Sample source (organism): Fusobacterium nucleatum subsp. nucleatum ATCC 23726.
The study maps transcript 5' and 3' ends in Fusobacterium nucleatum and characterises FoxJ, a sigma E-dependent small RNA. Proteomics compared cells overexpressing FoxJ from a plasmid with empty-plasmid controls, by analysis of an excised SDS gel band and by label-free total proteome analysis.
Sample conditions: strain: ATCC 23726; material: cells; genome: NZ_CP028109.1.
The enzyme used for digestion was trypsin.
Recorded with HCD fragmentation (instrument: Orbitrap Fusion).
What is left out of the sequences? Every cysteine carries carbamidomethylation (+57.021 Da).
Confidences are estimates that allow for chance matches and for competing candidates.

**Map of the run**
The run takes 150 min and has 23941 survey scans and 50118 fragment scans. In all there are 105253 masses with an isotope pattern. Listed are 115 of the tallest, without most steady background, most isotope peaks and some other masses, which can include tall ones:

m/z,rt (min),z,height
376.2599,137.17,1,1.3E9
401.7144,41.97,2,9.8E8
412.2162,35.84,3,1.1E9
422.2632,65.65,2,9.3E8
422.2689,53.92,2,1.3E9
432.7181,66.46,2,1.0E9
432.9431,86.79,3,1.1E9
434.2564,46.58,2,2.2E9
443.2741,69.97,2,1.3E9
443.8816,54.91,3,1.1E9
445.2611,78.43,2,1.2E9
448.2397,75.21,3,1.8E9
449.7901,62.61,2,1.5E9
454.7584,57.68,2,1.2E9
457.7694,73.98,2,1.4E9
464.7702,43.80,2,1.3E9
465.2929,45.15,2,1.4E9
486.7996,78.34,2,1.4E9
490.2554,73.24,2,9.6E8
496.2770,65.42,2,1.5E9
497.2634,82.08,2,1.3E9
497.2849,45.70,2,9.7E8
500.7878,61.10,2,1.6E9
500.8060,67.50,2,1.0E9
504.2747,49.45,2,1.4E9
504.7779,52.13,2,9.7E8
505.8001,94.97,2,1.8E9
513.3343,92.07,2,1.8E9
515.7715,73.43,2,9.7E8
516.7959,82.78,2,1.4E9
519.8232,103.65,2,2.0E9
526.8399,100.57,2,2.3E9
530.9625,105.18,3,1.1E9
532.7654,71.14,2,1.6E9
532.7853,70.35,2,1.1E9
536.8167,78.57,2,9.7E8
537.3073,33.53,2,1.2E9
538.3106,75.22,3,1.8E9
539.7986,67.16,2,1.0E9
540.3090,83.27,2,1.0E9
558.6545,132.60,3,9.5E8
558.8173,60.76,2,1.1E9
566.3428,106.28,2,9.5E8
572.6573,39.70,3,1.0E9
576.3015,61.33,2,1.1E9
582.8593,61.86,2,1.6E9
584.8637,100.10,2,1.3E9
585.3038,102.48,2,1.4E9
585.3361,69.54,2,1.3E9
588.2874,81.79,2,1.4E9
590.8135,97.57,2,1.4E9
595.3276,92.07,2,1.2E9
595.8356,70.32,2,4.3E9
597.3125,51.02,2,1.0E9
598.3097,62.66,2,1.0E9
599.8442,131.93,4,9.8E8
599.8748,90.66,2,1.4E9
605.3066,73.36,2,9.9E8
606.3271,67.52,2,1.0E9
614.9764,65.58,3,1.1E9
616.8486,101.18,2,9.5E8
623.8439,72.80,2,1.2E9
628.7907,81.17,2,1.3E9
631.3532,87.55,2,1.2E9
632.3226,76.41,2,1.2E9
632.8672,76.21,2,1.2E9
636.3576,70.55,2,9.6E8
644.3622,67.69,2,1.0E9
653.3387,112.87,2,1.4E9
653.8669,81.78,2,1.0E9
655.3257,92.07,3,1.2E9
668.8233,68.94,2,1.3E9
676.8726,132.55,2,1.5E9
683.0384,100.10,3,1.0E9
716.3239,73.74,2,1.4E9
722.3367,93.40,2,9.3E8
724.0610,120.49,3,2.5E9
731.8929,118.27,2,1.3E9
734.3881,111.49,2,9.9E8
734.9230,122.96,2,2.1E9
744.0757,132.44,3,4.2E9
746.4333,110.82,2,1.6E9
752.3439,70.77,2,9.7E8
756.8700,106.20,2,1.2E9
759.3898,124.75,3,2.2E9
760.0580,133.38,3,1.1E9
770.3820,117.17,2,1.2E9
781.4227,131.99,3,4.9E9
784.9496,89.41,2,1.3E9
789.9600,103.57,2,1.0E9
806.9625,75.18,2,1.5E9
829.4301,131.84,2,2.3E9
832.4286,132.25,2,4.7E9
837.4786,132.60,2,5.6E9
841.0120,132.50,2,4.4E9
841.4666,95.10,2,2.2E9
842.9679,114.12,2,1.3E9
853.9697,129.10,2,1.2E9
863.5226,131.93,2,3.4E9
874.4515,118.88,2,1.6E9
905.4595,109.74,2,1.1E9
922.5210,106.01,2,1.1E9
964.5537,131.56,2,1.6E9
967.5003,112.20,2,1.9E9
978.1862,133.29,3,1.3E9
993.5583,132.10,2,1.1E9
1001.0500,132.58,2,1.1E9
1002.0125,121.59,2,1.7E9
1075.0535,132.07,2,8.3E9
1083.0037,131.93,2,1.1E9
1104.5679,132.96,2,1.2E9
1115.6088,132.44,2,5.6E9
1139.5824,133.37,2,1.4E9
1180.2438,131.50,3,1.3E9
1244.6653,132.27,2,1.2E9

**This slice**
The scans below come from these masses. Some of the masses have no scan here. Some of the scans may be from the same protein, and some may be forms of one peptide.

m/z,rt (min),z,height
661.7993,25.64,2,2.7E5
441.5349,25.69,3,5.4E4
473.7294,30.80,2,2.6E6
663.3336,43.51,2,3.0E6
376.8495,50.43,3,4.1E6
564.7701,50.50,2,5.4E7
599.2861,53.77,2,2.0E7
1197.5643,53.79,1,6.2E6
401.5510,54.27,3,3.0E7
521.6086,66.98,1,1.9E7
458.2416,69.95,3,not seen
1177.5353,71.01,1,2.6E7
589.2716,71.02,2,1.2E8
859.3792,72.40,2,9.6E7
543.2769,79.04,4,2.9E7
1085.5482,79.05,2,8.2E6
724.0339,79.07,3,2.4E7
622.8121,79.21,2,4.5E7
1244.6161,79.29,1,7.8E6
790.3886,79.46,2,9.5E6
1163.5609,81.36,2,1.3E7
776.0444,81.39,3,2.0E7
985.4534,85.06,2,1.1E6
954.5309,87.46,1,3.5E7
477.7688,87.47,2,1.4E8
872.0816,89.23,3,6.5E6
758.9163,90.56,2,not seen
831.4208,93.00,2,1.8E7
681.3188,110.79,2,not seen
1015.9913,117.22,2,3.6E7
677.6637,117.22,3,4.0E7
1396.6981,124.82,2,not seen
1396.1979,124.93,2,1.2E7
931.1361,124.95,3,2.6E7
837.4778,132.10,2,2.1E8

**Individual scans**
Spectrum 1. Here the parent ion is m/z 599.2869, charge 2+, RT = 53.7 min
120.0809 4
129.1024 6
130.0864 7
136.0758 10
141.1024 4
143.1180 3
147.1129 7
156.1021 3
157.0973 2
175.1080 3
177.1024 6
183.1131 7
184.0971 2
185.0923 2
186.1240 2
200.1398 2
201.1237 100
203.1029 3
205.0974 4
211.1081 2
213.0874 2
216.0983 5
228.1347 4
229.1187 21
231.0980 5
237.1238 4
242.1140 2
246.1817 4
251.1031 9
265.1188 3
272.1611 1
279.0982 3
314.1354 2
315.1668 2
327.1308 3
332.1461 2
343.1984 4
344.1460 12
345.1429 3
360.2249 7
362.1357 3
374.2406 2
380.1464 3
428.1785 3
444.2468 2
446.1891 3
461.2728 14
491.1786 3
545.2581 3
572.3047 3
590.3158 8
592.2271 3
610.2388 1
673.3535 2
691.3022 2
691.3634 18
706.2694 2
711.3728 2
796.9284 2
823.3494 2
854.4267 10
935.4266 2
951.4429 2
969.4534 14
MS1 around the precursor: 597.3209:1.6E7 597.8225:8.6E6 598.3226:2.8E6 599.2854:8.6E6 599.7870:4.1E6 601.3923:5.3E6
Peak labels: y1 +K at 147.1129 | y2 +V at 246.1817 | y3 +N at 360.2249 | y4 +T at 461.2728 | y5 +E at 590.3158 | y6 +T at 691.3634 | y7 +Y at 854.4267 | y8 +D at 969.4534 | b2 +DL at 229.1187 | b3 +D at 344.1460 | y1-H2O at 129.1024 | y1-NH3 at 130.0864 | y3-NH3 at 343.1984 | y4-NH3 at 444.2468 | y5-H2O at 572.3047 | y6-H2O at 673.3535 | y8-H2O at 951.4429 | b2-H2O at 211.1081 | a2 at 201.1237 | int TE-CO at 203.1029 | int TE-H2O at 213.0874 | int TN at 216.0983 | int TE at 231.0980 | int YT-CO at 237.1238 | int DY-CO at 251.1031 | int YT at 265.1188 | int DY at 279.0982 | int TET-H2O at 314.1354 | int TNV at 315.1668 | int ETN-H2O at 327.1308 | int TET at 332.1461 | int ETN at 345.1429 | int DYT-H2O at 362.1357 | int DYT at 380.1464 | int TETN at 446.1891 | imm Y at 136.0758
Sequence: DLDYTETNVK, 99%

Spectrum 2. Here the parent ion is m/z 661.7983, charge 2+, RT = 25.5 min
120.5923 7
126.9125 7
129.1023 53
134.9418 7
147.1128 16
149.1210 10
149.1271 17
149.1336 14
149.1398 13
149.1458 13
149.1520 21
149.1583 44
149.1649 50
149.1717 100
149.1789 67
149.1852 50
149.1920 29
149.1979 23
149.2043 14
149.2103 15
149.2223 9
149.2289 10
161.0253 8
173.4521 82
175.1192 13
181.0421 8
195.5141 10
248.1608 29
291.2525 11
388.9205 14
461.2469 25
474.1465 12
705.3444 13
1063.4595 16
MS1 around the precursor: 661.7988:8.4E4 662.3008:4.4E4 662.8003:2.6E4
Peak labels: y1 +K at 147.1128 | y2 +T at 248.1608 | y6 at 705.3444 | y9 +NED at 1063.4595 | y1-H2O at 129.1023
Sequence: KMNEDDNEVTK, 90%

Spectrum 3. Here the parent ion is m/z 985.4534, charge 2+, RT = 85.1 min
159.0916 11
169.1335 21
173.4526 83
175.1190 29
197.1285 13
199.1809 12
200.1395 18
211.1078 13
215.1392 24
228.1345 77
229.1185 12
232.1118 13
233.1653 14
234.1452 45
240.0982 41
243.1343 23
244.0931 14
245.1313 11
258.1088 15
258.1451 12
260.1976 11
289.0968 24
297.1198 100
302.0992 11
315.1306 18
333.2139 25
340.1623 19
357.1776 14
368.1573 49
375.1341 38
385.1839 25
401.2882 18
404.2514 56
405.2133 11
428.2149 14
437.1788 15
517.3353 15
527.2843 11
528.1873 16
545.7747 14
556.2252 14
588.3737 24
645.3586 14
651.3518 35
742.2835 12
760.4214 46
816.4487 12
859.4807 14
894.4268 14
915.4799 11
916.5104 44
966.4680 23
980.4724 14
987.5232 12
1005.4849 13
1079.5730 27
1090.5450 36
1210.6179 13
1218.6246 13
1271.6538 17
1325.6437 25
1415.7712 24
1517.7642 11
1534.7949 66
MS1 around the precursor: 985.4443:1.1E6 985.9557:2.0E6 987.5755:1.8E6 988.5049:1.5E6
Peak labels: y2 +SK at 234.1452 | y3 +V at 333.2139 | y4 +A at 404.2514 | y5 +I at 517.3353 | y6 +A at 588.3737 | y8 +GD at 760.4214 | y10 +GV at 916.5104 | y11 +Y at 1079.5730 | y12 +M at 1210.6179 | y13 +D at 1325.6437 | b2 +EQ at 258.1088 | b3 +G at 315.1306 | b2-H2O at 240.0982 | b3-H2O at 297.1198 | b4-H2O at 368.1573 | b5-H2O at 528.1873 | b7-H2O at 742.2835 | int GDA at 244.0931 | int AVS at 258.1451 | int GAC at 289.0968 | int GDAI at 357.1776 | int CVD at 375.1341
Sequence: EQGACVDMYGVGDAIAVSK, 99%

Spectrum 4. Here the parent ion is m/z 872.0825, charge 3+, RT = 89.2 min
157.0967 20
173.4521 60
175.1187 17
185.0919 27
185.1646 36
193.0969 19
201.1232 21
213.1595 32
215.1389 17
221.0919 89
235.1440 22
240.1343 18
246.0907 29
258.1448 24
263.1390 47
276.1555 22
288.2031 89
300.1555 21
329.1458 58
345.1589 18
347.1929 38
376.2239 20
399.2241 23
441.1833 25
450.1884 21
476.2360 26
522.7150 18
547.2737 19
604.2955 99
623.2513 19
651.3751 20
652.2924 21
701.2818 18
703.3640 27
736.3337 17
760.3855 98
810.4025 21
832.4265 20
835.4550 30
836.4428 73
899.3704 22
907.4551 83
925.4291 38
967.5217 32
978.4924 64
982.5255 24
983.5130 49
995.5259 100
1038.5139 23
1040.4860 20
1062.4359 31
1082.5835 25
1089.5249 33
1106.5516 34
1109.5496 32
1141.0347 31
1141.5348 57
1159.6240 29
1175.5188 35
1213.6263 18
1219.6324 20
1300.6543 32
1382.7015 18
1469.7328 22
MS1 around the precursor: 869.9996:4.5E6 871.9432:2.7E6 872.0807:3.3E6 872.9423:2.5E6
Peak labels: y2 +EK at 276.1555 | y3 +A at 347.1929 | y4 +E at 476.2360 | y5 +A at 547.2737 | y6 +G at 604.2955 | y7 +V at 703.3640 | y8 +G at 760.3855 | y9 +F at 907.4551 | y10 +A at 978.4924 | y11 +Q at 1106.5516 | y12 +I at 1219.6324 | y13 +Y at 1382.7015 | y14 +S at 1469.7328 | y22++ at 1141.0347 | b2 +YG at 221.0919 | y2-H2O at 258.1448 | y11-NH3 at 1089.5249 | y20-NH3++ at 1040.4860 | a2 at 193.0969 | int GAEA at 329.1458 | y22++ 13C at 1141.5348
Sequence: YGIPSNGTMSHSYIQAFGVGAEAEK, 99%

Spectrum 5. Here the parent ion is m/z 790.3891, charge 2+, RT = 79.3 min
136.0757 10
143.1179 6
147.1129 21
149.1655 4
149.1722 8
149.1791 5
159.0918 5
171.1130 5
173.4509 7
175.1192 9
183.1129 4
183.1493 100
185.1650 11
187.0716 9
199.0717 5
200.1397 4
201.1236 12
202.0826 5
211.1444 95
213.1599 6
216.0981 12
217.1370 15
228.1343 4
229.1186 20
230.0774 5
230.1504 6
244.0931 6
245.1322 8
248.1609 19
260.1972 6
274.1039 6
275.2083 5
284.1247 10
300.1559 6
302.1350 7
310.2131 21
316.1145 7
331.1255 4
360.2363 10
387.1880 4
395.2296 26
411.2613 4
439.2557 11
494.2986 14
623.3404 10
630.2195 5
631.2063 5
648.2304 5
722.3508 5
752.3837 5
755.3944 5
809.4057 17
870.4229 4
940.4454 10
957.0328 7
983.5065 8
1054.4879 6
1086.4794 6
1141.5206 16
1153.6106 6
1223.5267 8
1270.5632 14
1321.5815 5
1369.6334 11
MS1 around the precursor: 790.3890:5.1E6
Peak labels: y1 +K at 147.1129 | y2 +T at 248.1609 | y3 +F at 395.2296 | y4 +V at 494.2986 | y5 +E at 623.3404 | y6 +E at 752.3837 | y7 +G at 809.4057 | y8 +M at 940.4454 | y9 +N at 1054.4879 | y10 +S at 1141.5206 | y11 +E at 1270.5632 | y12 +V at 1369.6334 | b2 +PL at 211.1444 | b3 +V at 310.2131 | b4 +E at 439.2557 | b10 at 1086.4794 | y2-H2O at 230.1504 | a2 at 183.1493 | a4 at 411.2613 | int LV-CO at 185.1650 | int GE at 187.0716 | int VE-CO at 201.1236 | int SN at 202.0826 | int LV at 213.1599 | int VE at 229.1186 | int GEE at 316.1145 | int ESN at 331.1255
Sequence: PLVESNMGEEVFTK, 99%

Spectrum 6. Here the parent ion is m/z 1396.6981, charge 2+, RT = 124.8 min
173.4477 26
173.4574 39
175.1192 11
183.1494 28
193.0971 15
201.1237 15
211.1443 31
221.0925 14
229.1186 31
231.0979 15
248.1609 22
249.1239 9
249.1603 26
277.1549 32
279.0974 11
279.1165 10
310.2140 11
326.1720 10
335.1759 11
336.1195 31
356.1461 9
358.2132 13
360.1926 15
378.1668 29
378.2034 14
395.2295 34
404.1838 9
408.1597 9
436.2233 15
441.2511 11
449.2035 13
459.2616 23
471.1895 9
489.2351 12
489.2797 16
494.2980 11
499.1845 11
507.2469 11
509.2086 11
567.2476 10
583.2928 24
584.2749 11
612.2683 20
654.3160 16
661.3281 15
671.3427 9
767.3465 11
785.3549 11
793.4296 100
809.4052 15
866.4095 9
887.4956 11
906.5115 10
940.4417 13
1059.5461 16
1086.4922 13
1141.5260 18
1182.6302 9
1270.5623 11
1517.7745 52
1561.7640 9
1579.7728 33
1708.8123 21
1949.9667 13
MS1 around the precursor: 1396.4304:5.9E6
Peak labels: y2 +TK at 248.1609 | y3 +F at 395.2295 | y4 +V at 494.2980 | y7 +GEE at 809.4052 | y8 +M at 940.4417 | y10 +SN at 1141.5260 | y11 +E at 1270.5623 | y14 +PLV at 1579.7728 | b2 +YL at 277.1549 | b3 +T at 378.2034 | b4 +E at 507.2469 | b5 +F at 654.3160 | b6 +M at 785.3549 | y14-H2O at 1561.7640 | b3-H2O at 360.1926 | b4-H2O at 489.2351 | b6-H2O at 767.3465 | b7-H2O at 866.4095 | a2 at 249.1603 | int PLV at 310.2140 | int TEF at 378.1668 | int EFM at 408.1597 | int TEFM at 509.2086
Sequence: YLTEFMVSLKPLVESNMGEEVFTK as its M+1 isotope, 99%

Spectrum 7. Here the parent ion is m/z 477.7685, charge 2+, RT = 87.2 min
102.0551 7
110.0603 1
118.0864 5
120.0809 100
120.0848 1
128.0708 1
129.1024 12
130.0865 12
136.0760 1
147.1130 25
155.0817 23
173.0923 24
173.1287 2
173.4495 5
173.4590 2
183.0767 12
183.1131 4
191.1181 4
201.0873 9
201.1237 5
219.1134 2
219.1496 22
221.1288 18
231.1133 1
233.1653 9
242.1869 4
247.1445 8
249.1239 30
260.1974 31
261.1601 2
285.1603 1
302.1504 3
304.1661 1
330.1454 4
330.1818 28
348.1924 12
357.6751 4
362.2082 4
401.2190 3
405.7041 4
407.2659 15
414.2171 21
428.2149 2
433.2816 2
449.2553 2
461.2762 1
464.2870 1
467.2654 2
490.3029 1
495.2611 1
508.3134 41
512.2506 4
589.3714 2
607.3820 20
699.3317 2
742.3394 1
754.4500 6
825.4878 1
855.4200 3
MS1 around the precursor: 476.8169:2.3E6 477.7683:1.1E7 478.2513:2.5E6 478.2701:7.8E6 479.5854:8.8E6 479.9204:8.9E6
Peak labels: y1 +K at 147.1130 | y2 +I at 260.1974 | y3 +F at 407.2659 | y4 +T at 508.3134 | y5 +V at 607.3820 | y6 +F at 754.4500 | y7 +A at 825.4878 | b2 +EA at 201.0873 | y1-H2O at 129.1024 | y1-NH3 at 130.0865 | y2-H2O at 242.1869 | y4-H2O at 490.3029 | y5-H2O at 589.3714 | b2-H2O at 183.0767 | b3-H2O at 330.1454 | a1 at 102.0551 | a2 at 173.0923 | int VT-CO at 173.1287 | int VT-H2O at 183.1131 | int AF-CO at 191.1181 | int VT at 201.1237 | int AF at 219.1134 | int FV-CO at 219.1496 | int TF-CO at 221.1288 | int TF-H2O at 231.1133 | int FI-CO at 233.1653 | int FV at 247.1445 | int TF at 249.1239 | int FI at 261.1601 | int FVT-H2O at 330.1818 | int FVT at 348.1924 | int TFI at 362.2082 | int VTFI at 461.2762 | int FVTF at 495.2611 | imm F at 120.0809
Sequence: EAFVTFIK, 99%

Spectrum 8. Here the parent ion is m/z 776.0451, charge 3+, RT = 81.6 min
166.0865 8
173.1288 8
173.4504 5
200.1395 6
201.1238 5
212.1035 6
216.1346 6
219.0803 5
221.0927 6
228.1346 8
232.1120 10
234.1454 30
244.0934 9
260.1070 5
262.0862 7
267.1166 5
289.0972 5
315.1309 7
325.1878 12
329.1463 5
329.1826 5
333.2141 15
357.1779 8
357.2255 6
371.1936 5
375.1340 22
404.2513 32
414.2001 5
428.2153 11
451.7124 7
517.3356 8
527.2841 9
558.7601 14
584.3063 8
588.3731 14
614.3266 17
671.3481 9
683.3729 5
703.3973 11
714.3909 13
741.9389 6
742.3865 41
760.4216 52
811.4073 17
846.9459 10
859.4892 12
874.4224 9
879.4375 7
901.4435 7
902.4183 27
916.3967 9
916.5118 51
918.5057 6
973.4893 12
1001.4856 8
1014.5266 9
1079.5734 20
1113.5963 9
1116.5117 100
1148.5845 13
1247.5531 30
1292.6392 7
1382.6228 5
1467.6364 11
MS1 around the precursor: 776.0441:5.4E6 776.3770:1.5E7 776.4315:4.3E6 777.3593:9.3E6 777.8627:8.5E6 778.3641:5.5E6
Against scan 3, this peptide measures about 356.22 Da heavier. Shared peaks include scan 3's y2, y3, y4, y5, y6, y8, y10 and y11. Shifted by that mass: scan 3's b2 to 614.3266 (b5 here), b3 to 671.3481 (b6 here).
Peak labels: y2 +SK at 234.1454 | y3 +V at 333.2141 | y4 +A at 404.2513 | y5 +I at 517.3356 | y6 +A at 588.3731 | y7 +D at 703.3973 | y8 +G at 760.4216 | y9 +V at 859.4892 | y10 +G at 916.5118 | y11 +Y at 1079.5734 | b2 +SL at 201.1238 | b3 +R at 357.2255 | b5 +EQ at 614.3266 | b6 +G at 671.3481 | b7 +A at 742.3865 | b8 +C at 902.4183 | b8++ at 451.7124 | b9 +V at 1001.4856 | b10 +D at 1116.5117 | b10++ at 558.7601 | b11 +M at 1247.5531 | b13 +YG at 1467.6364 | y2-H2O at 216.1346 | a2 at 173.1288 | a7 at 714.3909 | a8 at 874.4224 | a9 at 973.4893 | int YG at 221.0927 | int CV-CO at 232.1120 | int GDA at 244.0934 | int CV at 260.1070 | int GAC at 289.0972 | int EQG at 315.1309 | int GVGD at 329.1463 | int GDAI at 357.1779 | int DAIA at 371.1936 | int CVD at 375.1340
Sequence: SLREQGACVDMYGVGDAIAVSK, 99%

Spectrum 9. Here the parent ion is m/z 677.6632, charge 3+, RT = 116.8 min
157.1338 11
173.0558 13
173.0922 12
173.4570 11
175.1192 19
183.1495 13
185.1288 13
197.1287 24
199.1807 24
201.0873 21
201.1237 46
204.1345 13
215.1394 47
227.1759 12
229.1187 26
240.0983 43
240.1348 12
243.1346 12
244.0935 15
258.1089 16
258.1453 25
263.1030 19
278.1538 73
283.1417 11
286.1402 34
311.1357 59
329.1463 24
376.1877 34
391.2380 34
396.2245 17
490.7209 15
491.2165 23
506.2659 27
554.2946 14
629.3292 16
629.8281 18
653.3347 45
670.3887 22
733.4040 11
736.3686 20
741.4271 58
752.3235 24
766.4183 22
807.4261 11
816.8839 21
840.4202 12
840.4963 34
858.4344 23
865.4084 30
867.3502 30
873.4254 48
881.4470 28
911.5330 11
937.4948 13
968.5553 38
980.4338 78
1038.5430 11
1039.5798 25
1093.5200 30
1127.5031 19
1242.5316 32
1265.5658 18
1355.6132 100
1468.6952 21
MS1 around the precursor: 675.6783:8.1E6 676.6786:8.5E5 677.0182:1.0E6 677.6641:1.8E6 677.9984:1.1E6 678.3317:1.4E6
Peak labels: y2 +MK at 278.1538 | y3 +I at 391.2380 | y4 +D at 506.2659 | y5 +F at 653.3347 | y6 +L at 766.4183 | y7 +D at 881.4470 | y13++ at 816.8839 | y14++ +I at 873.4254 | b2 +DG at 173.0558 | b3 +I at 286.1402 | b8 at 858.4344 | b11 +YED at 1265.5658 | b8-H2O at 840.4202 | a3 at 258.1453 | int DLF at 376.1877 | int DLFD at 491.2165
Sequence: DGIIDRTSYEDLFDIMK, 99%

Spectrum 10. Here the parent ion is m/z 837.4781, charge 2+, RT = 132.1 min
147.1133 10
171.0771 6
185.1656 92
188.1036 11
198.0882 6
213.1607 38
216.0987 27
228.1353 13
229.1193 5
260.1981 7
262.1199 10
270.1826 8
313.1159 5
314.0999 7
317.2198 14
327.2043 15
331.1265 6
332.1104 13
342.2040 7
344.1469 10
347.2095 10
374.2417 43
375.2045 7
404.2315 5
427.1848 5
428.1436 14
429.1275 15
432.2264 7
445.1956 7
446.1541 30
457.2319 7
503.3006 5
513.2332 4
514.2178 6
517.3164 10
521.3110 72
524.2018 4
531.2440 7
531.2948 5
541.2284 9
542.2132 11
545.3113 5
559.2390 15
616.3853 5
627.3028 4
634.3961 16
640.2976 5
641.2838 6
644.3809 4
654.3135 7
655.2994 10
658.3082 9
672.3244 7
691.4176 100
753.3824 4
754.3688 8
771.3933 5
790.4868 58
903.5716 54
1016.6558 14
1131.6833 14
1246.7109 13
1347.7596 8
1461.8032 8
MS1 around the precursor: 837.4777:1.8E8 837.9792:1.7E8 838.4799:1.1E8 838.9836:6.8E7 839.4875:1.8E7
Peak labels: y1 +K at 147.1133 | y2 +L at 260.1981 | y3 +G at 317.2198 | y4 +G at 374.2417 | y5 +F at 521.3110 | y6 +I at 634.3961 | y7 +G at 691.4176 | y8 +V at 790.4868 | y9 +L at 903.5716 | y10 +I at 1016.6558 | y11 +D at 1131.6833 | y12 +D at 1246.7109 | y13 +T at 1347.7596 | y14 +N at 1461.8032 | b2 +VI at 213.1607 | b3 +N at 327.2043 | b6 +TDD at 658.3082 | b7 +I at 771.3933 | b6-H2O at 640.2976 | b6-NH3 at 641.2838 | b7-H2O at 753.3824 | b7-NH3 at 754.3688 | a2 at 185.1656 | int NT-CO at 188.1036 | int NT-H2O at 198.0882 | int NT at 216.0987 | int IN at 228.1353 | int DI at 229.1193 | int FGG at 262.1199 | int LVG at 270.1826 | int NTD-H2O at 313.1159 | int TDD-H2O at 314.0999 | int NTD at 331.1265 | int TDD at 332.1104 | int DIL at 342.2040 | int DDI at 344.1469 | int GIFG at 375.2045 | int TDDI at 445.1956 | int NTDD at 446.1541 | int DDIL at 457.2319
Sequence: VINTDDILVGIFGGLK, 99%

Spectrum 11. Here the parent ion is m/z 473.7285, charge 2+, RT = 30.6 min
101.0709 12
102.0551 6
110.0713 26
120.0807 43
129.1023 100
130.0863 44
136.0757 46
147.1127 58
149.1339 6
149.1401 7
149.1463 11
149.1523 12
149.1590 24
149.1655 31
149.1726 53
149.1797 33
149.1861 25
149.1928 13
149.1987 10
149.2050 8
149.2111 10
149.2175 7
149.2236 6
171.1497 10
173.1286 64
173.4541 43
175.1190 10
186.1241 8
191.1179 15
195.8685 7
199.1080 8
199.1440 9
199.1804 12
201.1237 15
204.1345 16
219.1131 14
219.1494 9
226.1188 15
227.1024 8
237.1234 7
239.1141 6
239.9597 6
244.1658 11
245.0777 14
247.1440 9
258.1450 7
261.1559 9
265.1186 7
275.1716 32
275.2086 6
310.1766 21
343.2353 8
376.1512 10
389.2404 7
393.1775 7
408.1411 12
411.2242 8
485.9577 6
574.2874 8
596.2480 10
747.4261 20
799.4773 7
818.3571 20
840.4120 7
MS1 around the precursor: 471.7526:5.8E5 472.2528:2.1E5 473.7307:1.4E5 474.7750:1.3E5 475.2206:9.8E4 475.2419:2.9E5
Peak labels: y1 +K at 147.1127 | y2 +Y at 310.1766 | y3 +T at 411.2242 | y4 +Y at 574.2874 | y6 +DE at 818.3571 | y1-H2O at 129.1023 | y1-NH3 at 130.0863 | b2-H2O at 226.1188 | b2-NH3 at 227.1024 | int DEY at 408.1411 | imm E at 102.0551 | imm Y at 136.0757
Sequence: KDEYTYK, 99%

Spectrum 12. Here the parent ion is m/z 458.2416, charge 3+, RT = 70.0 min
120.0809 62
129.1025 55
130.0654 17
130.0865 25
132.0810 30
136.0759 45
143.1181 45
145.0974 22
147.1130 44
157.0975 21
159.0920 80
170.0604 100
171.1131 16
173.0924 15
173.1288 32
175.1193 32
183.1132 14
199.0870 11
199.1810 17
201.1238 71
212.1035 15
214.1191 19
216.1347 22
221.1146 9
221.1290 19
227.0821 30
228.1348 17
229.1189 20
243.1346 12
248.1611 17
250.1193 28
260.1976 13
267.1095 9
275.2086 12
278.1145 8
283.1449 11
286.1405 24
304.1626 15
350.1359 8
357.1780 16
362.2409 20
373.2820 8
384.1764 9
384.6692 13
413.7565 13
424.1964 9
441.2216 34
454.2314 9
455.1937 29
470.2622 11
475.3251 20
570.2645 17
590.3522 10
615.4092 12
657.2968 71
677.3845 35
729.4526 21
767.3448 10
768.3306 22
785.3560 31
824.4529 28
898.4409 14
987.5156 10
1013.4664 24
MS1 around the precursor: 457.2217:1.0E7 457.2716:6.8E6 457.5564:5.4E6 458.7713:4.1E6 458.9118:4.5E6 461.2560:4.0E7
Peak labels: y1 +K at 147.1130 | y2 +K at 275.2086 | y3 +S at 362.2409 | y4 +L at 475.3251 | y5 +D at 590.3522 | y6 +S at 677.3845 | y7 +F at 824.4529 | y8 +Y at 987.5156 | b2 +AT at 173.0924 | y1-H2O at 129.1025 | y1-NH3 at 130.0865 | a2 at 145.0974 | int FSD at 350.1359 | imm F at 120.0809 | imm Y at 136.0759
Sequence: ATVNYFSDLSKK, 99%
Another precursor seems to contribute: WGIDLQSEHER, charge 3, m/z 457.22; its peaks: y1 at 175.1193 | y2 at 304.1626 | y3 at 441.2216 | y4 at 570.2645 | y5 at 657.2968 | y6 at 785.3560 | y7 at 898.4409 | y8 at 1013.4664

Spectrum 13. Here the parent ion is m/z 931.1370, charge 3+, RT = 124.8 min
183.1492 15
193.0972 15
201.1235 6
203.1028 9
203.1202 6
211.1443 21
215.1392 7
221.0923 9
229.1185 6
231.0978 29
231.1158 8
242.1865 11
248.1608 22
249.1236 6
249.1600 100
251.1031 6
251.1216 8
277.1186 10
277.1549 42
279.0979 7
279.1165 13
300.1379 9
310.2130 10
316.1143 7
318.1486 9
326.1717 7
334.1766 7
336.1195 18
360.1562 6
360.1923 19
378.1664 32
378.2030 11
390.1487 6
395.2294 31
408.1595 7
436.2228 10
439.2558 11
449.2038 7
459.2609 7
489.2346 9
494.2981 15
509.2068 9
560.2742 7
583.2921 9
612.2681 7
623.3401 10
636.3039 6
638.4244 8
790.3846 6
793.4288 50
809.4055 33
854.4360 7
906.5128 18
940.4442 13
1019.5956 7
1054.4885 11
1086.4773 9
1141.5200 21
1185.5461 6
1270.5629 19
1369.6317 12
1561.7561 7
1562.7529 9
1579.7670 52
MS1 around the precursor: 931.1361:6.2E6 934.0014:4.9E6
Relative to scan 5, this peptide measures about 1211.63 Da heavier. The peaks in common include scan 5's y4, y5, y7, y8, y9, y10, y11 and y12.
Peak labels: y2 +TK at 248.1608 | y3 +F at 395.2294 | y4 +V at 494.2981 | y5 +E at 623.3401 | y7 +GE at 809.4055 | y8 +M at 940.4442 | y9 +N at 1054.4885 | y10 +S at 1141.5200 | y11 +E at 1270.5629 | y12 +V at 1369.6317 | y14 +PL at 1579.7670 | y14++ at 790.3846 | y15++ +K at 854.4360 | b2 +YL at 277.1549 | b3 +T at 378.2030 | y14-H2O at 1561.7561 | y14-NH3 at 1562.7529 | b3-H2O at 360.1923 | b4-H2O at 489.2346 | b5-H2O at 636.3039 | a2 at 249.1600 | int PL-CO at 183.1492 | int SL at 201.1235 | int TE-CO at 203.1028 | int MV-CO at 203.1202 | int PL at 211.1443 | int LT at 215.1392 | int VE at 229.1185 | int TE at 231.0978 | int MV at 231.1158 | int LK at 242.1865 | int FT at 249.1236 | int FM-CO at 251.1216 | int EF at 277.1186 | int FM at 279.1165 | int MVS-H2O at 300.1379 | int PLV at 310.2130 | int GEE at 316.1143 | int MVS at 318.1486 | int TEF-H2O at 360.1562 | int TEF at 378.1664 | int EFM-H2O at 390.1487 | int EFM at 408.1595 | int PLVE at 439.2558 | int TEFM at 509.2068
Sequence: YLTEFMVSLKPLVESNMGEEVFTK, 99%

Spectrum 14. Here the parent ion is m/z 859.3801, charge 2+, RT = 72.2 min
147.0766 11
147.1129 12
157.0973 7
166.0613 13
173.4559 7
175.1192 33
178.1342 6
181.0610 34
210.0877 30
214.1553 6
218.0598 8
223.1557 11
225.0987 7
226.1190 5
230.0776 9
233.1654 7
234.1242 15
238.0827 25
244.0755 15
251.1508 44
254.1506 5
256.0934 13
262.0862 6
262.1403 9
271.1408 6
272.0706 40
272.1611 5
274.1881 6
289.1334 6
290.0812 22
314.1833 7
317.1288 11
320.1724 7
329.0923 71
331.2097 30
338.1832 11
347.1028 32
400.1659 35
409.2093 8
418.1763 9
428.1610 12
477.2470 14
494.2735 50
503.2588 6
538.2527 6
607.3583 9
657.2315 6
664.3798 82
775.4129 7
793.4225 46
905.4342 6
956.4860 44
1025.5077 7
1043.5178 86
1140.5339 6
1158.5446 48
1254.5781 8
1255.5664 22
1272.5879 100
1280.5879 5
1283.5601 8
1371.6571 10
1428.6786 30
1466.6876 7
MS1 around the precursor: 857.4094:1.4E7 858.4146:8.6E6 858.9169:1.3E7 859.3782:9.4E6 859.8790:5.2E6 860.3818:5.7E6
Peak labels: y1 +R at 175.1192 | y2 +V at 274.1881 | y3 +G at 331.2097 | y4 +Y at 494.2735 | y5 +I at 607.3583 | y6 +G at 664.3798 | y7 +E at 793.4225 | y8 +Y at 956.4860 | y9 +S at 1043.5178 | y10 +D at 1158.5446 | y11 +N at 1272.5879 | y12 +V at 1371.6571 | y13 +G at 1428.6786 | b2 +EC at 290.0812 | b3 +G at 347.1028 | y3-NH3 at 314.1833 | y4-NH3 at 477.2470 | y7-H2O at 775.4129 | y9-H2O at 1025.5077 | y10-H2O at 1140.5339 | y11-H2O at 1254.5781 | y11-NH3 at 1255.5664 | b2-H2O at 272.0706 | b3-H2O at 329.0923 | b4-H2O at 428.1610 | b6-H2O at 657.2315 | a2 at 262.0862 | int GV at 157.0973 | int CG at 218.0598 | int ND at 230.0776 | int GVN at 271.1408 | int CGV at 317.1288
Sequence: ECGVNDSYEGIYGVR, 99%

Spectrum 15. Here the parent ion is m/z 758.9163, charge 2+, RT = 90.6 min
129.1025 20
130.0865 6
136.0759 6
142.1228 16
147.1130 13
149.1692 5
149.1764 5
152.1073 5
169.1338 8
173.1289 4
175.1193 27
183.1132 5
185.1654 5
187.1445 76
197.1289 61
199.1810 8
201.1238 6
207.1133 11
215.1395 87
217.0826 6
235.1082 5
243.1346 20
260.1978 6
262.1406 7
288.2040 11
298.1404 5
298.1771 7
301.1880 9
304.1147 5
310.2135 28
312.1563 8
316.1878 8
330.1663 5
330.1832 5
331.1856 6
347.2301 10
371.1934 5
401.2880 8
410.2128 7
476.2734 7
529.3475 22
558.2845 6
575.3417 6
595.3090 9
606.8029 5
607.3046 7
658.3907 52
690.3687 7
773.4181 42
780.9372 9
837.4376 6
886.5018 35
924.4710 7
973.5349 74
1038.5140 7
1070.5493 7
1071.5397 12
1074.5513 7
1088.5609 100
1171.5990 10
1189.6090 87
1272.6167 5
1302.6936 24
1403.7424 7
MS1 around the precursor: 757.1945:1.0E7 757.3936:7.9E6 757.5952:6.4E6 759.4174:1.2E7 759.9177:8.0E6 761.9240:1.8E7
Peak labels: y1 +R at 175.1193 | y2 +I at 288.2040 | y3 +L at 401.2880 | y4 +Q at 529.3475 | y5 +E at 658.3907 | y6 +D at 773.4181 | y7 +L at 886.5018 | y8 +S at 973.5349 | y9 +N(deam) at 1088.5609 | y10 +T at 1189.6090 | y10++ at 595.3090 | y11 +L at 1302.6936 | y12 +T at 1403.7424 | b2 +IT at 215.1395 | y9-H2O at 1070.5493 | y9-NH3 at 1071.5397 | y10-H2O at 1171.5990 | b2-H2O at 197.1289 | b3-H2O at 310.2135 | a2 at 187.1445 | int SL-CO at 173.1289 | int SL-H2O at 183.1132 | int SL at 201.1238 | int TN(deam) at 217.0826 | int TLT-H2O at 298.1771 | int TN(deam)S at 304.1147 | int LTN(deam)-H2O at 312.1563 | int TLT at 316.1878 | int LTN(deam) at 330.1663 | int EQL at 371.1934
Sequence: ITLTN(deam)SLDEQLIR, 99%

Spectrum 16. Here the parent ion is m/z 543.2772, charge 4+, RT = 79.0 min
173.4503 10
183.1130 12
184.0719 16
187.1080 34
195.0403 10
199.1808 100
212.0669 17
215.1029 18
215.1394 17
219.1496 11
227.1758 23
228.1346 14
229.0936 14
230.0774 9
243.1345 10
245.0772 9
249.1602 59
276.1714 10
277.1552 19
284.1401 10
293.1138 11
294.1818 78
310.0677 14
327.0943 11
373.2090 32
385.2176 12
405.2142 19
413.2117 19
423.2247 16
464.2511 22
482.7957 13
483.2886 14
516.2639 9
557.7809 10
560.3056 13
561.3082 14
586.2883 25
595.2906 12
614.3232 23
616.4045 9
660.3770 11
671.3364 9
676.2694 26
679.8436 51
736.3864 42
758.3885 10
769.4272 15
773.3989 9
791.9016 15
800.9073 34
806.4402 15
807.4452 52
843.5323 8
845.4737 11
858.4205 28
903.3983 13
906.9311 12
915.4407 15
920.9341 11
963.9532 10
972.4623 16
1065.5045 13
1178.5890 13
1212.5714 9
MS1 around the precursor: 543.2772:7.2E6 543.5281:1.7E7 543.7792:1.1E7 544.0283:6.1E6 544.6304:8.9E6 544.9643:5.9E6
Peak labels: y2 +FK at 294.1818 | y3 +E at 423.2247 | y4 +Y at 586.2883 | y8++ at 557.7809 | y9++ +I at 614.3232 | y10++ +M at 679.8436 | y11++ +L at 736.3864 | y12++ +E at 800.9073 | y13++ +D at 858.4205 | y14++ +N at 915.4407 | y15++ +N at 972.4623 | b2 +LL at 227.1758 | y2-H2O at 276.1714 | y2-NH3 at 277.1552 | y3-H2O at 405.2142 | y6-H2O++ at 413.2117 | y10-NH3++ at 671.3364 | y12-H2O++ at 791.9016 | y14-NH3++ at 906.9311 | y15-NH3++ at 963.9532 | a2 at 199.1808 | int EL-CO at 215.1394 | int LN at 228.1346 | int NN at 229.0936 | int ND at 230.0774 | int EL at 243.1345 | int DE at 245.0772 | int YE at 293.1138 | int IRD at 385.2176 | int MIRD at 516.2639
Sequence: LLNNDELMIRDEKYEFK, 99%

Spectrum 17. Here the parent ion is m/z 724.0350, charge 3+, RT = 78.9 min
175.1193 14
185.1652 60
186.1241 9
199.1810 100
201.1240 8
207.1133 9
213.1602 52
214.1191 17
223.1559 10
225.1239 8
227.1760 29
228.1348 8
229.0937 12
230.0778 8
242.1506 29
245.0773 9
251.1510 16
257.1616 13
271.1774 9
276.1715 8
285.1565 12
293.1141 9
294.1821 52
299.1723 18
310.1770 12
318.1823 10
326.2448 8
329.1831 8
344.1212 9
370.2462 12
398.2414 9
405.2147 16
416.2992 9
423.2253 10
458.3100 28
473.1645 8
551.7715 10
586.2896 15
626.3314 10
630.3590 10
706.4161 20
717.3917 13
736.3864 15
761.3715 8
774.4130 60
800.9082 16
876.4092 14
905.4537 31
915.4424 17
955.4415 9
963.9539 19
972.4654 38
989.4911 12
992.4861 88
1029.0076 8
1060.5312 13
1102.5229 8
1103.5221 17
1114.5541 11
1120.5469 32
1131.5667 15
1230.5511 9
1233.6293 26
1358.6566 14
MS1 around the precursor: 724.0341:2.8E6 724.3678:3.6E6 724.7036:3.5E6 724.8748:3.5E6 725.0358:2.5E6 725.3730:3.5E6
The same neutral mass as scan 16, at another charge and at about the same time. The peaks in common include scan 16's b2, y2, y3, y4, y11++, y12++, y14++ and y15++.
Peak labels: y2 +FK at 294.1821 | y3 +E at 423.2253 | y4 +Y at 586.2896 | y8 at 1114.5541 | y11++ +LMI at 736.3864 | y12++ +E at 800.9082 | y14++ +ND at 915.4424 | y15++ +N at 972.4654 | y16++ +L at 1029.0076 | b2 +LL at 227.1760 | y2-H2O at 276.1715 | y3-H2O at 405.2147 | y15-NH3++ at 963.9539 | a2 at 199.1810 | int NND at 344.1212 | int NNDE at 473.1645
Sequence: LLNNDELMIRDEKYEFK, 99%
Another precursor seems to contribute: VILQSMGSGDVLAR, charge 2, m/z 723.39; its peaks: y1 at 175.1193 | b2 at 213.1602 | b3 at 326.2448 | y4 at 458.3100 | y6 at 630.3590 | y7 at 717.3917 | y8 at 774.4130 | y9 at 905.4537 | y10 at 992.4861 | y11 at 1120.5469 | y12 at 1233.6293

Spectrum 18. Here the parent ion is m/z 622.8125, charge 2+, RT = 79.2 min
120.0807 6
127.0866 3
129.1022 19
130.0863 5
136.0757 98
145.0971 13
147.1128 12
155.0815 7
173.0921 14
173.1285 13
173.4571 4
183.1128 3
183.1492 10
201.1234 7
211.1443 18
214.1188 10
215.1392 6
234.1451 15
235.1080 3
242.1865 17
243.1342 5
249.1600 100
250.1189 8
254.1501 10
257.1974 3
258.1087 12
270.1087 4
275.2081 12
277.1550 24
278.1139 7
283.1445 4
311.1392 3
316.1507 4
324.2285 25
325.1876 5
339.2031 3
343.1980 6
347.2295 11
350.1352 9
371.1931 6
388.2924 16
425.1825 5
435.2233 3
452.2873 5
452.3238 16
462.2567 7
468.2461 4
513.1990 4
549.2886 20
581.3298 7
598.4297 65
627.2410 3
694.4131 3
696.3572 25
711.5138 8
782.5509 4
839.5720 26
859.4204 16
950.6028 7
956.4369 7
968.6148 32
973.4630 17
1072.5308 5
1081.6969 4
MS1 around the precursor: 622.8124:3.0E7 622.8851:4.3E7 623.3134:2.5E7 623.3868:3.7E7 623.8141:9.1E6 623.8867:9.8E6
Against scan 12, the neutral mass is about 128.09 Da lighter. Recurring here: that scan's b2 and y1. Shifted by that mass: scan 12's y3 to 234.1451 (y2 here), y4 to 347.2295 (y3 here), y5 to 462.2567 (y4 here), y6 to 549.2886 (y5 here), y7 to 696.3572 (y6 here).
Peak labels: y1 +K at 147.1128 | y2 +S at 234.1451 | y3 +L at 347.2295 | y4 +D at 462.2567 | y5 +S at 549.2886 | y6 +F at 696.3572 | y7 +Y at 859.4204 | y8 +N at 973.4630 | y9 +V at 1072.5308 | b2 +AT at 173.0921 | y1-H2O at 129.1022 | y1-NH3 at 130.0863 | y8-NH3 at 956.4369 | b2-H2O at 155.0815 | b3-H2O at 254.1501 | a2 at 145.0971 | int SDL at 316.1507 | int FSD at 350.1352 | int NYF at 425.1825 | int YFSD at 513.1990 | imm F at 120.0807 | imm Y at 136.0757
Sequence: ATVNYFSDLSK, 99%
Another precursor seems to contribute: YLEGAIPILKK, charge 2, m/z 622.88; its peaks: y2 at 275.2081 | b2 at 277.1550 | y3 at 388.2924 | y5 at 598.4297 | y6 at 711.5138 | y7 at 782.5509 | y8 at 839.5720 | y9 at 968.6148 | y10 at 1081.6969

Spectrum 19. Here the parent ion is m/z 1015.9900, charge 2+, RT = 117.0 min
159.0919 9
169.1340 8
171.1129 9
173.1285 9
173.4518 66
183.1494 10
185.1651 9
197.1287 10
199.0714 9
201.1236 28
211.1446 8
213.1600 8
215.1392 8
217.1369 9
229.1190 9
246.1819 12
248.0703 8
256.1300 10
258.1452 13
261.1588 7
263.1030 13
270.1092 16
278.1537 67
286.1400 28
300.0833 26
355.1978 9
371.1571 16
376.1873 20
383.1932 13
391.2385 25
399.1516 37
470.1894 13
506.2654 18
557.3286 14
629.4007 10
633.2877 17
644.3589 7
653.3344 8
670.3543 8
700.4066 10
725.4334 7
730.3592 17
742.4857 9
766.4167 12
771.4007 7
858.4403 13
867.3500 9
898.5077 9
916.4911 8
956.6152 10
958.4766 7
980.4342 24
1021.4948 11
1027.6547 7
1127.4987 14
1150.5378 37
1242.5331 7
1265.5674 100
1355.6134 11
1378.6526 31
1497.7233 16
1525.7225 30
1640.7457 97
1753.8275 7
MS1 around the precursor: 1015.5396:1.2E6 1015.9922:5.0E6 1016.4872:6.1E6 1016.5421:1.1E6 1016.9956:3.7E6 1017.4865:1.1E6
The same neutral mass as scan 9, in a different charge state and at about the same time. Recurring here: scan 9's b3, b8, b11, y2, y3, y4, y5 and y6.
Peak labels: y2 +MK at 278.1537 | y3 +I at 391.2385 | y4 +D at 506.2654 | y5 +F at 653.3344 | y6 +L at 766.4167 | y16++ at 958.4766 | b3 +DGI at 286.1400 | b6 +IDR at 670.3543 | b7 +T at 771.4007 | b8 +S at 858.4403 | b9 +Y at 1021.4948 | b10 +E at 1150.5378 | b11 +D at 1265.5674 | b11++ at 633.2877 | b12 +L at 1378.6526 | b13 +F at 1525.7225 | b14 +D at 1640.7457 | b15 +I at 1753.8275 | a3 at 258.1452 | a13 at 1497.7233 | int GI at 171.1129 | int ID-CO at 201.1236 | int ID at 229.1190 | int LF at 261.1588 | int FD at 263.1030 | int DLF at 376.1873
Sequence: DGIIDRTSYEDLFDIMK, 99%

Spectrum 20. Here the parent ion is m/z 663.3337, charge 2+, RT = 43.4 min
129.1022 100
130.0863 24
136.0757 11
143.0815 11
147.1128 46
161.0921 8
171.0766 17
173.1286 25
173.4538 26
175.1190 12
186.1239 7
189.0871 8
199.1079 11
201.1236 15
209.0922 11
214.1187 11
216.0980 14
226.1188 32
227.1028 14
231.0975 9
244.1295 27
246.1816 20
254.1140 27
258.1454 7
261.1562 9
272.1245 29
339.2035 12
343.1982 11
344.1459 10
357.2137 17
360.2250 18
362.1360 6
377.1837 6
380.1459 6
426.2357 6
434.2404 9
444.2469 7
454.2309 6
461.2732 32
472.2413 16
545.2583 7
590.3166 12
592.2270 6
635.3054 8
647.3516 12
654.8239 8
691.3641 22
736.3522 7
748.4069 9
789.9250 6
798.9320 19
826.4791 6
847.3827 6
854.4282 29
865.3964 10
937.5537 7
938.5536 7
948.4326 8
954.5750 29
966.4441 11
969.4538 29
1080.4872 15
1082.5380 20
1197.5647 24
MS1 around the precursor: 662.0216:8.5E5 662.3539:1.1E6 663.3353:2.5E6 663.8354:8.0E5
Compared with scan 1, this peptide measures about 128.09 Da heavier. Recurring here: that scan's y1, y2, y3, y4, y5, y6, y7 and y8. Moved by the same mass: that scan's b2 to 357.2137 (b3 here), b3 to 472.2413 (b4 here).
Peak labels: y1 +K at 147.1128 | y2 +V at 246.1816 | y3 +N at 360.2250 | y4 +T at 461.2732 | y5 +E at 590.3166 | y6 +T at 691.3641 | y7 +Y at 854.4282 | y8 +D at 969.4538 | y9 +L at 1082.5380 | y10 +D at 1197.5647 | b2 +KD at 244.1295 | b3 +L at 357.2137 | b4 +D at 472.2413 | b5 +Y at 635.3054 | b6 +T at 736.3522 | b7 +E at 865.3964 | b8 +T at 966.4441 | b9 +N at 1080.4872 | y1-H2O at 129.1022 | y1-NH3 at 130.0863 | y3-NH3 at 343.1982 | y4-NH3 at 444.2469 | b2-H2O at 226.1188 | b2-NH3 at 227.1028 | b3-H2O at 339.2035 | b4-H2O at 454.2309 | b7-H2O at 847.3827 | b8-H2O at 948.4326 | prec-NH3++ at 654.8239 | int NV-CO at 186.1239 | int NV at 214.1187 | int TN at 216.0980 | int TE at 231.0975 | int DLD at 344.1459 | int DYT-H2O at 362.1360 | int DYT at 380.1459 | imm Y at 136.0757
Sequence: KDLDYTETNVK, 99%

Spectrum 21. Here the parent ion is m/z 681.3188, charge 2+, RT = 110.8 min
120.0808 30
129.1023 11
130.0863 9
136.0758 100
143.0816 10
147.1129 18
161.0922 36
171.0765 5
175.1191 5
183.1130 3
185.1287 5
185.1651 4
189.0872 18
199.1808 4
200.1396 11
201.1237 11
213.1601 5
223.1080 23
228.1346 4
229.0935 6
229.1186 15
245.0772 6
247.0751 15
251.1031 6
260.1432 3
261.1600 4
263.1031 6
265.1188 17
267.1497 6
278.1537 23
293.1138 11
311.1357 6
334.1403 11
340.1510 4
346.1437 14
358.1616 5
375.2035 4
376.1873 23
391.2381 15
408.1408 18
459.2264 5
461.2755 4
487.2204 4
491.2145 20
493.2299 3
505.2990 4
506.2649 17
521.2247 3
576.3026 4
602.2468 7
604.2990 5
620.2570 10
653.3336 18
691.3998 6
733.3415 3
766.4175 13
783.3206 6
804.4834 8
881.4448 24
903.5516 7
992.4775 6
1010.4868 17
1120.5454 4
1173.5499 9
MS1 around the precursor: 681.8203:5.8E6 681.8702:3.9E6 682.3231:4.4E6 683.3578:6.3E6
Against scan 19, the neutral mass is about 669.34 Da lighter. Recurring here: scan 19's y2, y3, y4, y5 and y6.
Peak labels: y1 +K at 147.1129 | y2 +M at 278.1537 | y3 +I at 391.2381 | y4 +D at 506.2649 | y5 +F at 653.3336 | y6 +L at 766.4175 | y7 +D at 881.4448 | y8 +E at 1010.4868 | y9 +Y at 1173.5499 | b2 +TS at 189.0872 | y1-H2O at 129.1023 | y1-NH3 at 130.0863 | y2-H2O at 260.1432 | y6-NH3++ at 375.2035 | y8-H2O at 992.4775 | b2-H2O at 171.0765 | b3-H2O at 334.1403 | a2 at 161.0922 | int DL-CO at 201.1237 | int SY-CO at 223.1080 | int DL at 229.1186 | int ED at 245.0772 | int SY at 251.1031 | int LF at 261.1600 | int FD at 263.1031 | int YE-CO at 265.1188 | int YE at 293.1138 | int EDL-H2O at 340.1510 | int EDL at 358.1616 | int DLF at 376.1873 | int YED at 408.1408 | int DLFD at 491.2145 | int YEDL at 521.2247 | imm F at 120.0808 | imm Y at 136.0758
Sequence: TSYEDLFDIMK, 99%

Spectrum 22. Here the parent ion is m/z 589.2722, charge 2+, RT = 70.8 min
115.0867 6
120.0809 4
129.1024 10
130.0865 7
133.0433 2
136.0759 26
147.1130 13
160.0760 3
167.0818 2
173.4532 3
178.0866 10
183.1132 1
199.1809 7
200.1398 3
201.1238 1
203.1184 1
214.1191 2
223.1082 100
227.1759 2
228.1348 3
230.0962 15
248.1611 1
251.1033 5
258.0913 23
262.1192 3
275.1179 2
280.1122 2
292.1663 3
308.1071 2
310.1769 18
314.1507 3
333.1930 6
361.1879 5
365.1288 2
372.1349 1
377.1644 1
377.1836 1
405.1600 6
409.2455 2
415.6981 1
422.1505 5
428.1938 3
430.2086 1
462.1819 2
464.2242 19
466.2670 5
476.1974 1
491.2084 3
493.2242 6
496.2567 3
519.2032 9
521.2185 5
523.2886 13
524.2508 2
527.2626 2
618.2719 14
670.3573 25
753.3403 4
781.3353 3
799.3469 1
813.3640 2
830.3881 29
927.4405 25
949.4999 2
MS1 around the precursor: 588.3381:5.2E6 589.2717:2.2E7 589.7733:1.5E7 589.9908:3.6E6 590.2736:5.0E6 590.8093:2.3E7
Peak labels: y1 +K at 147.1130 | y2 +Y at 310.1769 | y3 +V at 409.2455 | y4 +G at 466.2670 | y5 +G at 523.2886 | y6 +F at 670.3573 | y7 +C at 830.3881 | y7++ at 415.6981 | y8 +P at 927.4405 | y8++ at 464.2242 | b2 +SY at 251.1033 | y1-H2O at 129.1024 | y1-NH3 at 130.0865 | y2-H2O at 292.1663 | y7-NH3 at 813.3640 | a2 at 223.1082 | int GGV at 214.1191 | int PC-CO at 230.0962 | int PC at 258.0913 | int FGG at 262.1192 | int CF-CO at 280.1122 | int CF at 308.1071 | int FGGV at 361.1879 | int CFG at 365.1288 | int GGVY at 377.1836 | int PCF at 405.1600 | int CFGG at 422.1505 | int PCFG at 462.1819 | int PCFGG at 519.2032 | int PCFGGV at 618.2719 | imm F at 120.0809 | imm C(cam) at 133.0433 | imm Y at 136.0759
Sequence: SYPCFGGVYK, 99%

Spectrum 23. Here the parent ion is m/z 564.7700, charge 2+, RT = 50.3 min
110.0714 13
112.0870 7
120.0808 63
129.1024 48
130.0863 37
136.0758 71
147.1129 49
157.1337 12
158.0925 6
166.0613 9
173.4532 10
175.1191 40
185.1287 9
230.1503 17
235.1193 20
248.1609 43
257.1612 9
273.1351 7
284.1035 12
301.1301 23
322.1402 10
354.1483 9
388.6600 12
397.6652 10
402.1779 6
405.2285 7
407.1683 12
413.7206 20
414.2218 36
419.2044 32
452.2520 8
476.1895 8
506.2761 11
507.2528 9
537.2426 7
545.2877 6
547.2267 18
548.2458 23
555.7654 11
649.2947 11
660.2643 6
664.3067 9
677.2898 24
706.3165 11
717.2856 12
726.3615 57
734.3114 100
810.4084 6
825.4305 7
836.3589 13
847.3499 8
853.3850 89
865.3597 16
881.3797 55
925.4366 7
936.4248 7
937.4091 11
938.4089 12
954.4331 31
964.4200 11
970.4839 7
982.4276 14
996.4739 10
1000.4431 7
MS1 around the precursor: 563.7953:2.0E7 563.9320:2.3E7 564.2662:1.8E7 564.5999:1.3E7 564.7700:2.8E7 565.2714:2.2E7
Peak labels: y1 +K at 147.1129 | y2 +T at 248.1609 | y4 +GF at 452.2520 | b3 +RFD at 419.2044 | b4 +E at 548.2458 | b5 +E at 677.2898 | b6 +G at 734.3114 | b7 +F at 881.3797 | b8 +T at 982.4276 | y1-H2O at 129.1024 | y1-NH3 at 130.0863 | y2-H2O at 230.1503 | b3-NH3 at 402.1779 | b5-NH3 at 660.2643 | b6-NH3 at 717.2856 | b8-H2O at 964.4200 | a5 at 649.2947 | a6 at 706.3165 | a7 at 853.3850 | a8 at 954.4331 | prec-H2O++ at 555.7654 | imm R-NH3 at 112.0870 | imm F at 120.0808
Sequence: RFDEEGFTK, 99%

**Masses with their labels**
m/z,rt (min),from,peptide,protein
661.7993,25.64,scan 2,KMNEDDNEVTK,DUF5105 domain-containing protein (D5RAV2)
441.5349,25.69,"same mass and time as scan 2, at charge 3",KMNEDDNEVTK,DUF5105 domain-containing protein (D5RAV2)
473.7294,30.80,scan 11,KDEYTYK,pncB
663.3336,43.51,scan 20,KDLDYTETNVK,DUF5105 domain-containing protein (D5RAV2)
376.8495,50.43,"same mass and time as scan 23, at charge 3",RFDEEGFTK,pncB
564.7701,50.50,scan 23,RFDEEGFTK,pncB
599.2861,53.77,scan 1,DLDYTETNVK,DUF5105 domain-containing protein (D5RAV2)
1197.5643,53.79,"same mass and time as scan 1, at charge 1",DLDYTETNVK,DUF5105 domain-containing protein (D5RAV2)
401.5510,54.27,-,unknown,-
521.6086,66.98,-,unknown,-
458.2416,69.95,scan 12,ATVNYFSDLSKK,DUF5105 domain-containing protein (D5RAV2)
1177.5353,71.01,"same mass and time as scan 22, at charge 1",SYPCFGGVYK,pncB
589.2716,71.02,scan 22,SYPCFGGVYK,pncB
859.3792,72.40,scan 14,ECGVNDSYEGIYGVR,pncB
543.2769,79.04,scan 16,LLNNDELMIRDEKYEFK,pncB
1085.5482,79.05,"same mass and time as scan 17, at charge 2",LLNNDELMIRDEKYEFK,pncB
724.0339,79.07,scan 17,LLNNDELMIRDEKYEFK,pncB
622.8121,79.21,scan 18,ATVNYFSDLSK,DUF5105 domain-containing protein (D5RAV2)
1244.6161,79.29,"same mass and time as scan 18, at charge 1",ATVNYFSDLSK,DUF5105 domain-containing protein (D5RAV2)
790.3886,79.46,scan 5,PLVESNMGEEVFTK,DUF5105 domain-containing protein (D5RAV2)
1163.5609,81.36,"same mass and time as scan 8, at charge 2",SLREQGACVDMYGVGDAIAVSK,pncB
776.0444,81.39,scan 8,SLREQGACVDMYGVGDAIAVSK,pncB
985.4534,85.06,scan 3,EQGACVDMYGVGDAIAVSK,pncB
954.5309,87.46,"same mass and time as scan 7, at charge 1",EAFVTFIK,pncB
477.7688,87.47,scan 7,EAFVTFIK,pncB
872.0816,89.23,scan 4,YGIPSNGTMSHSYIQAFGVGAEAEK,pncB
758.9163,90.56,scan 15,ITLTN(deam)SLDEQLIR,pncB
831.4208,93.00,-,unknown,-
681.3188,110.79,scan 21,TSYEDLFDIMK,pncB
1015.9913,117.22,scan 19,DGIIDRTSYEDLFDIMK,pncB
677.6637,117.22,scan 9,DGIIDRTSYEDLFDIMK,pncB
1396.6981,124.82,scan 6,YLTEFMVSLKPLVESNMGEEVFTK as its M+1 isotope,DUF5105 domain-containing protein (D5RAV2)
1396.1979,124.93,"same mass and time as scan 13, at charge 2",YLTEFMVSLKPLVESNMGEEVFTK,DUF5105 domain-containing protein (D5RAV2)
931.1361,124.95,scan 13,YLTEFMVSLKPLVESNMGEEVFTK,DUF5105 domain-containing protein (D5RAV2)
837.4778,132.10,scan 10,VINTDDILVGIFGGLK,DUF5105 domain-containing protein (D5RAV2)

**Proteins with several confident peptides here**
- Scans 1, 2, 5, 6, 10, 12, 13, 18 and 20: 8 peptides of DUF5105 domain-containing protein (HMPREF0397_0337, D5RAV2). These scans cover residues 43-53, 90-135 and 147-162 of its 170 residues.
- Scans 3, 4, 7, 8, 9, 11, 14, 15, 16, 17, 19, 21, 22 and 23: 12 peptides of Nicotinate phosphoribosyltransferase (pncB, D5RBZ8). These scans cover residues 197-229, 262-276, 292-300, 303-347, 401-417, 423-429 and 438-454 of its 501 residues.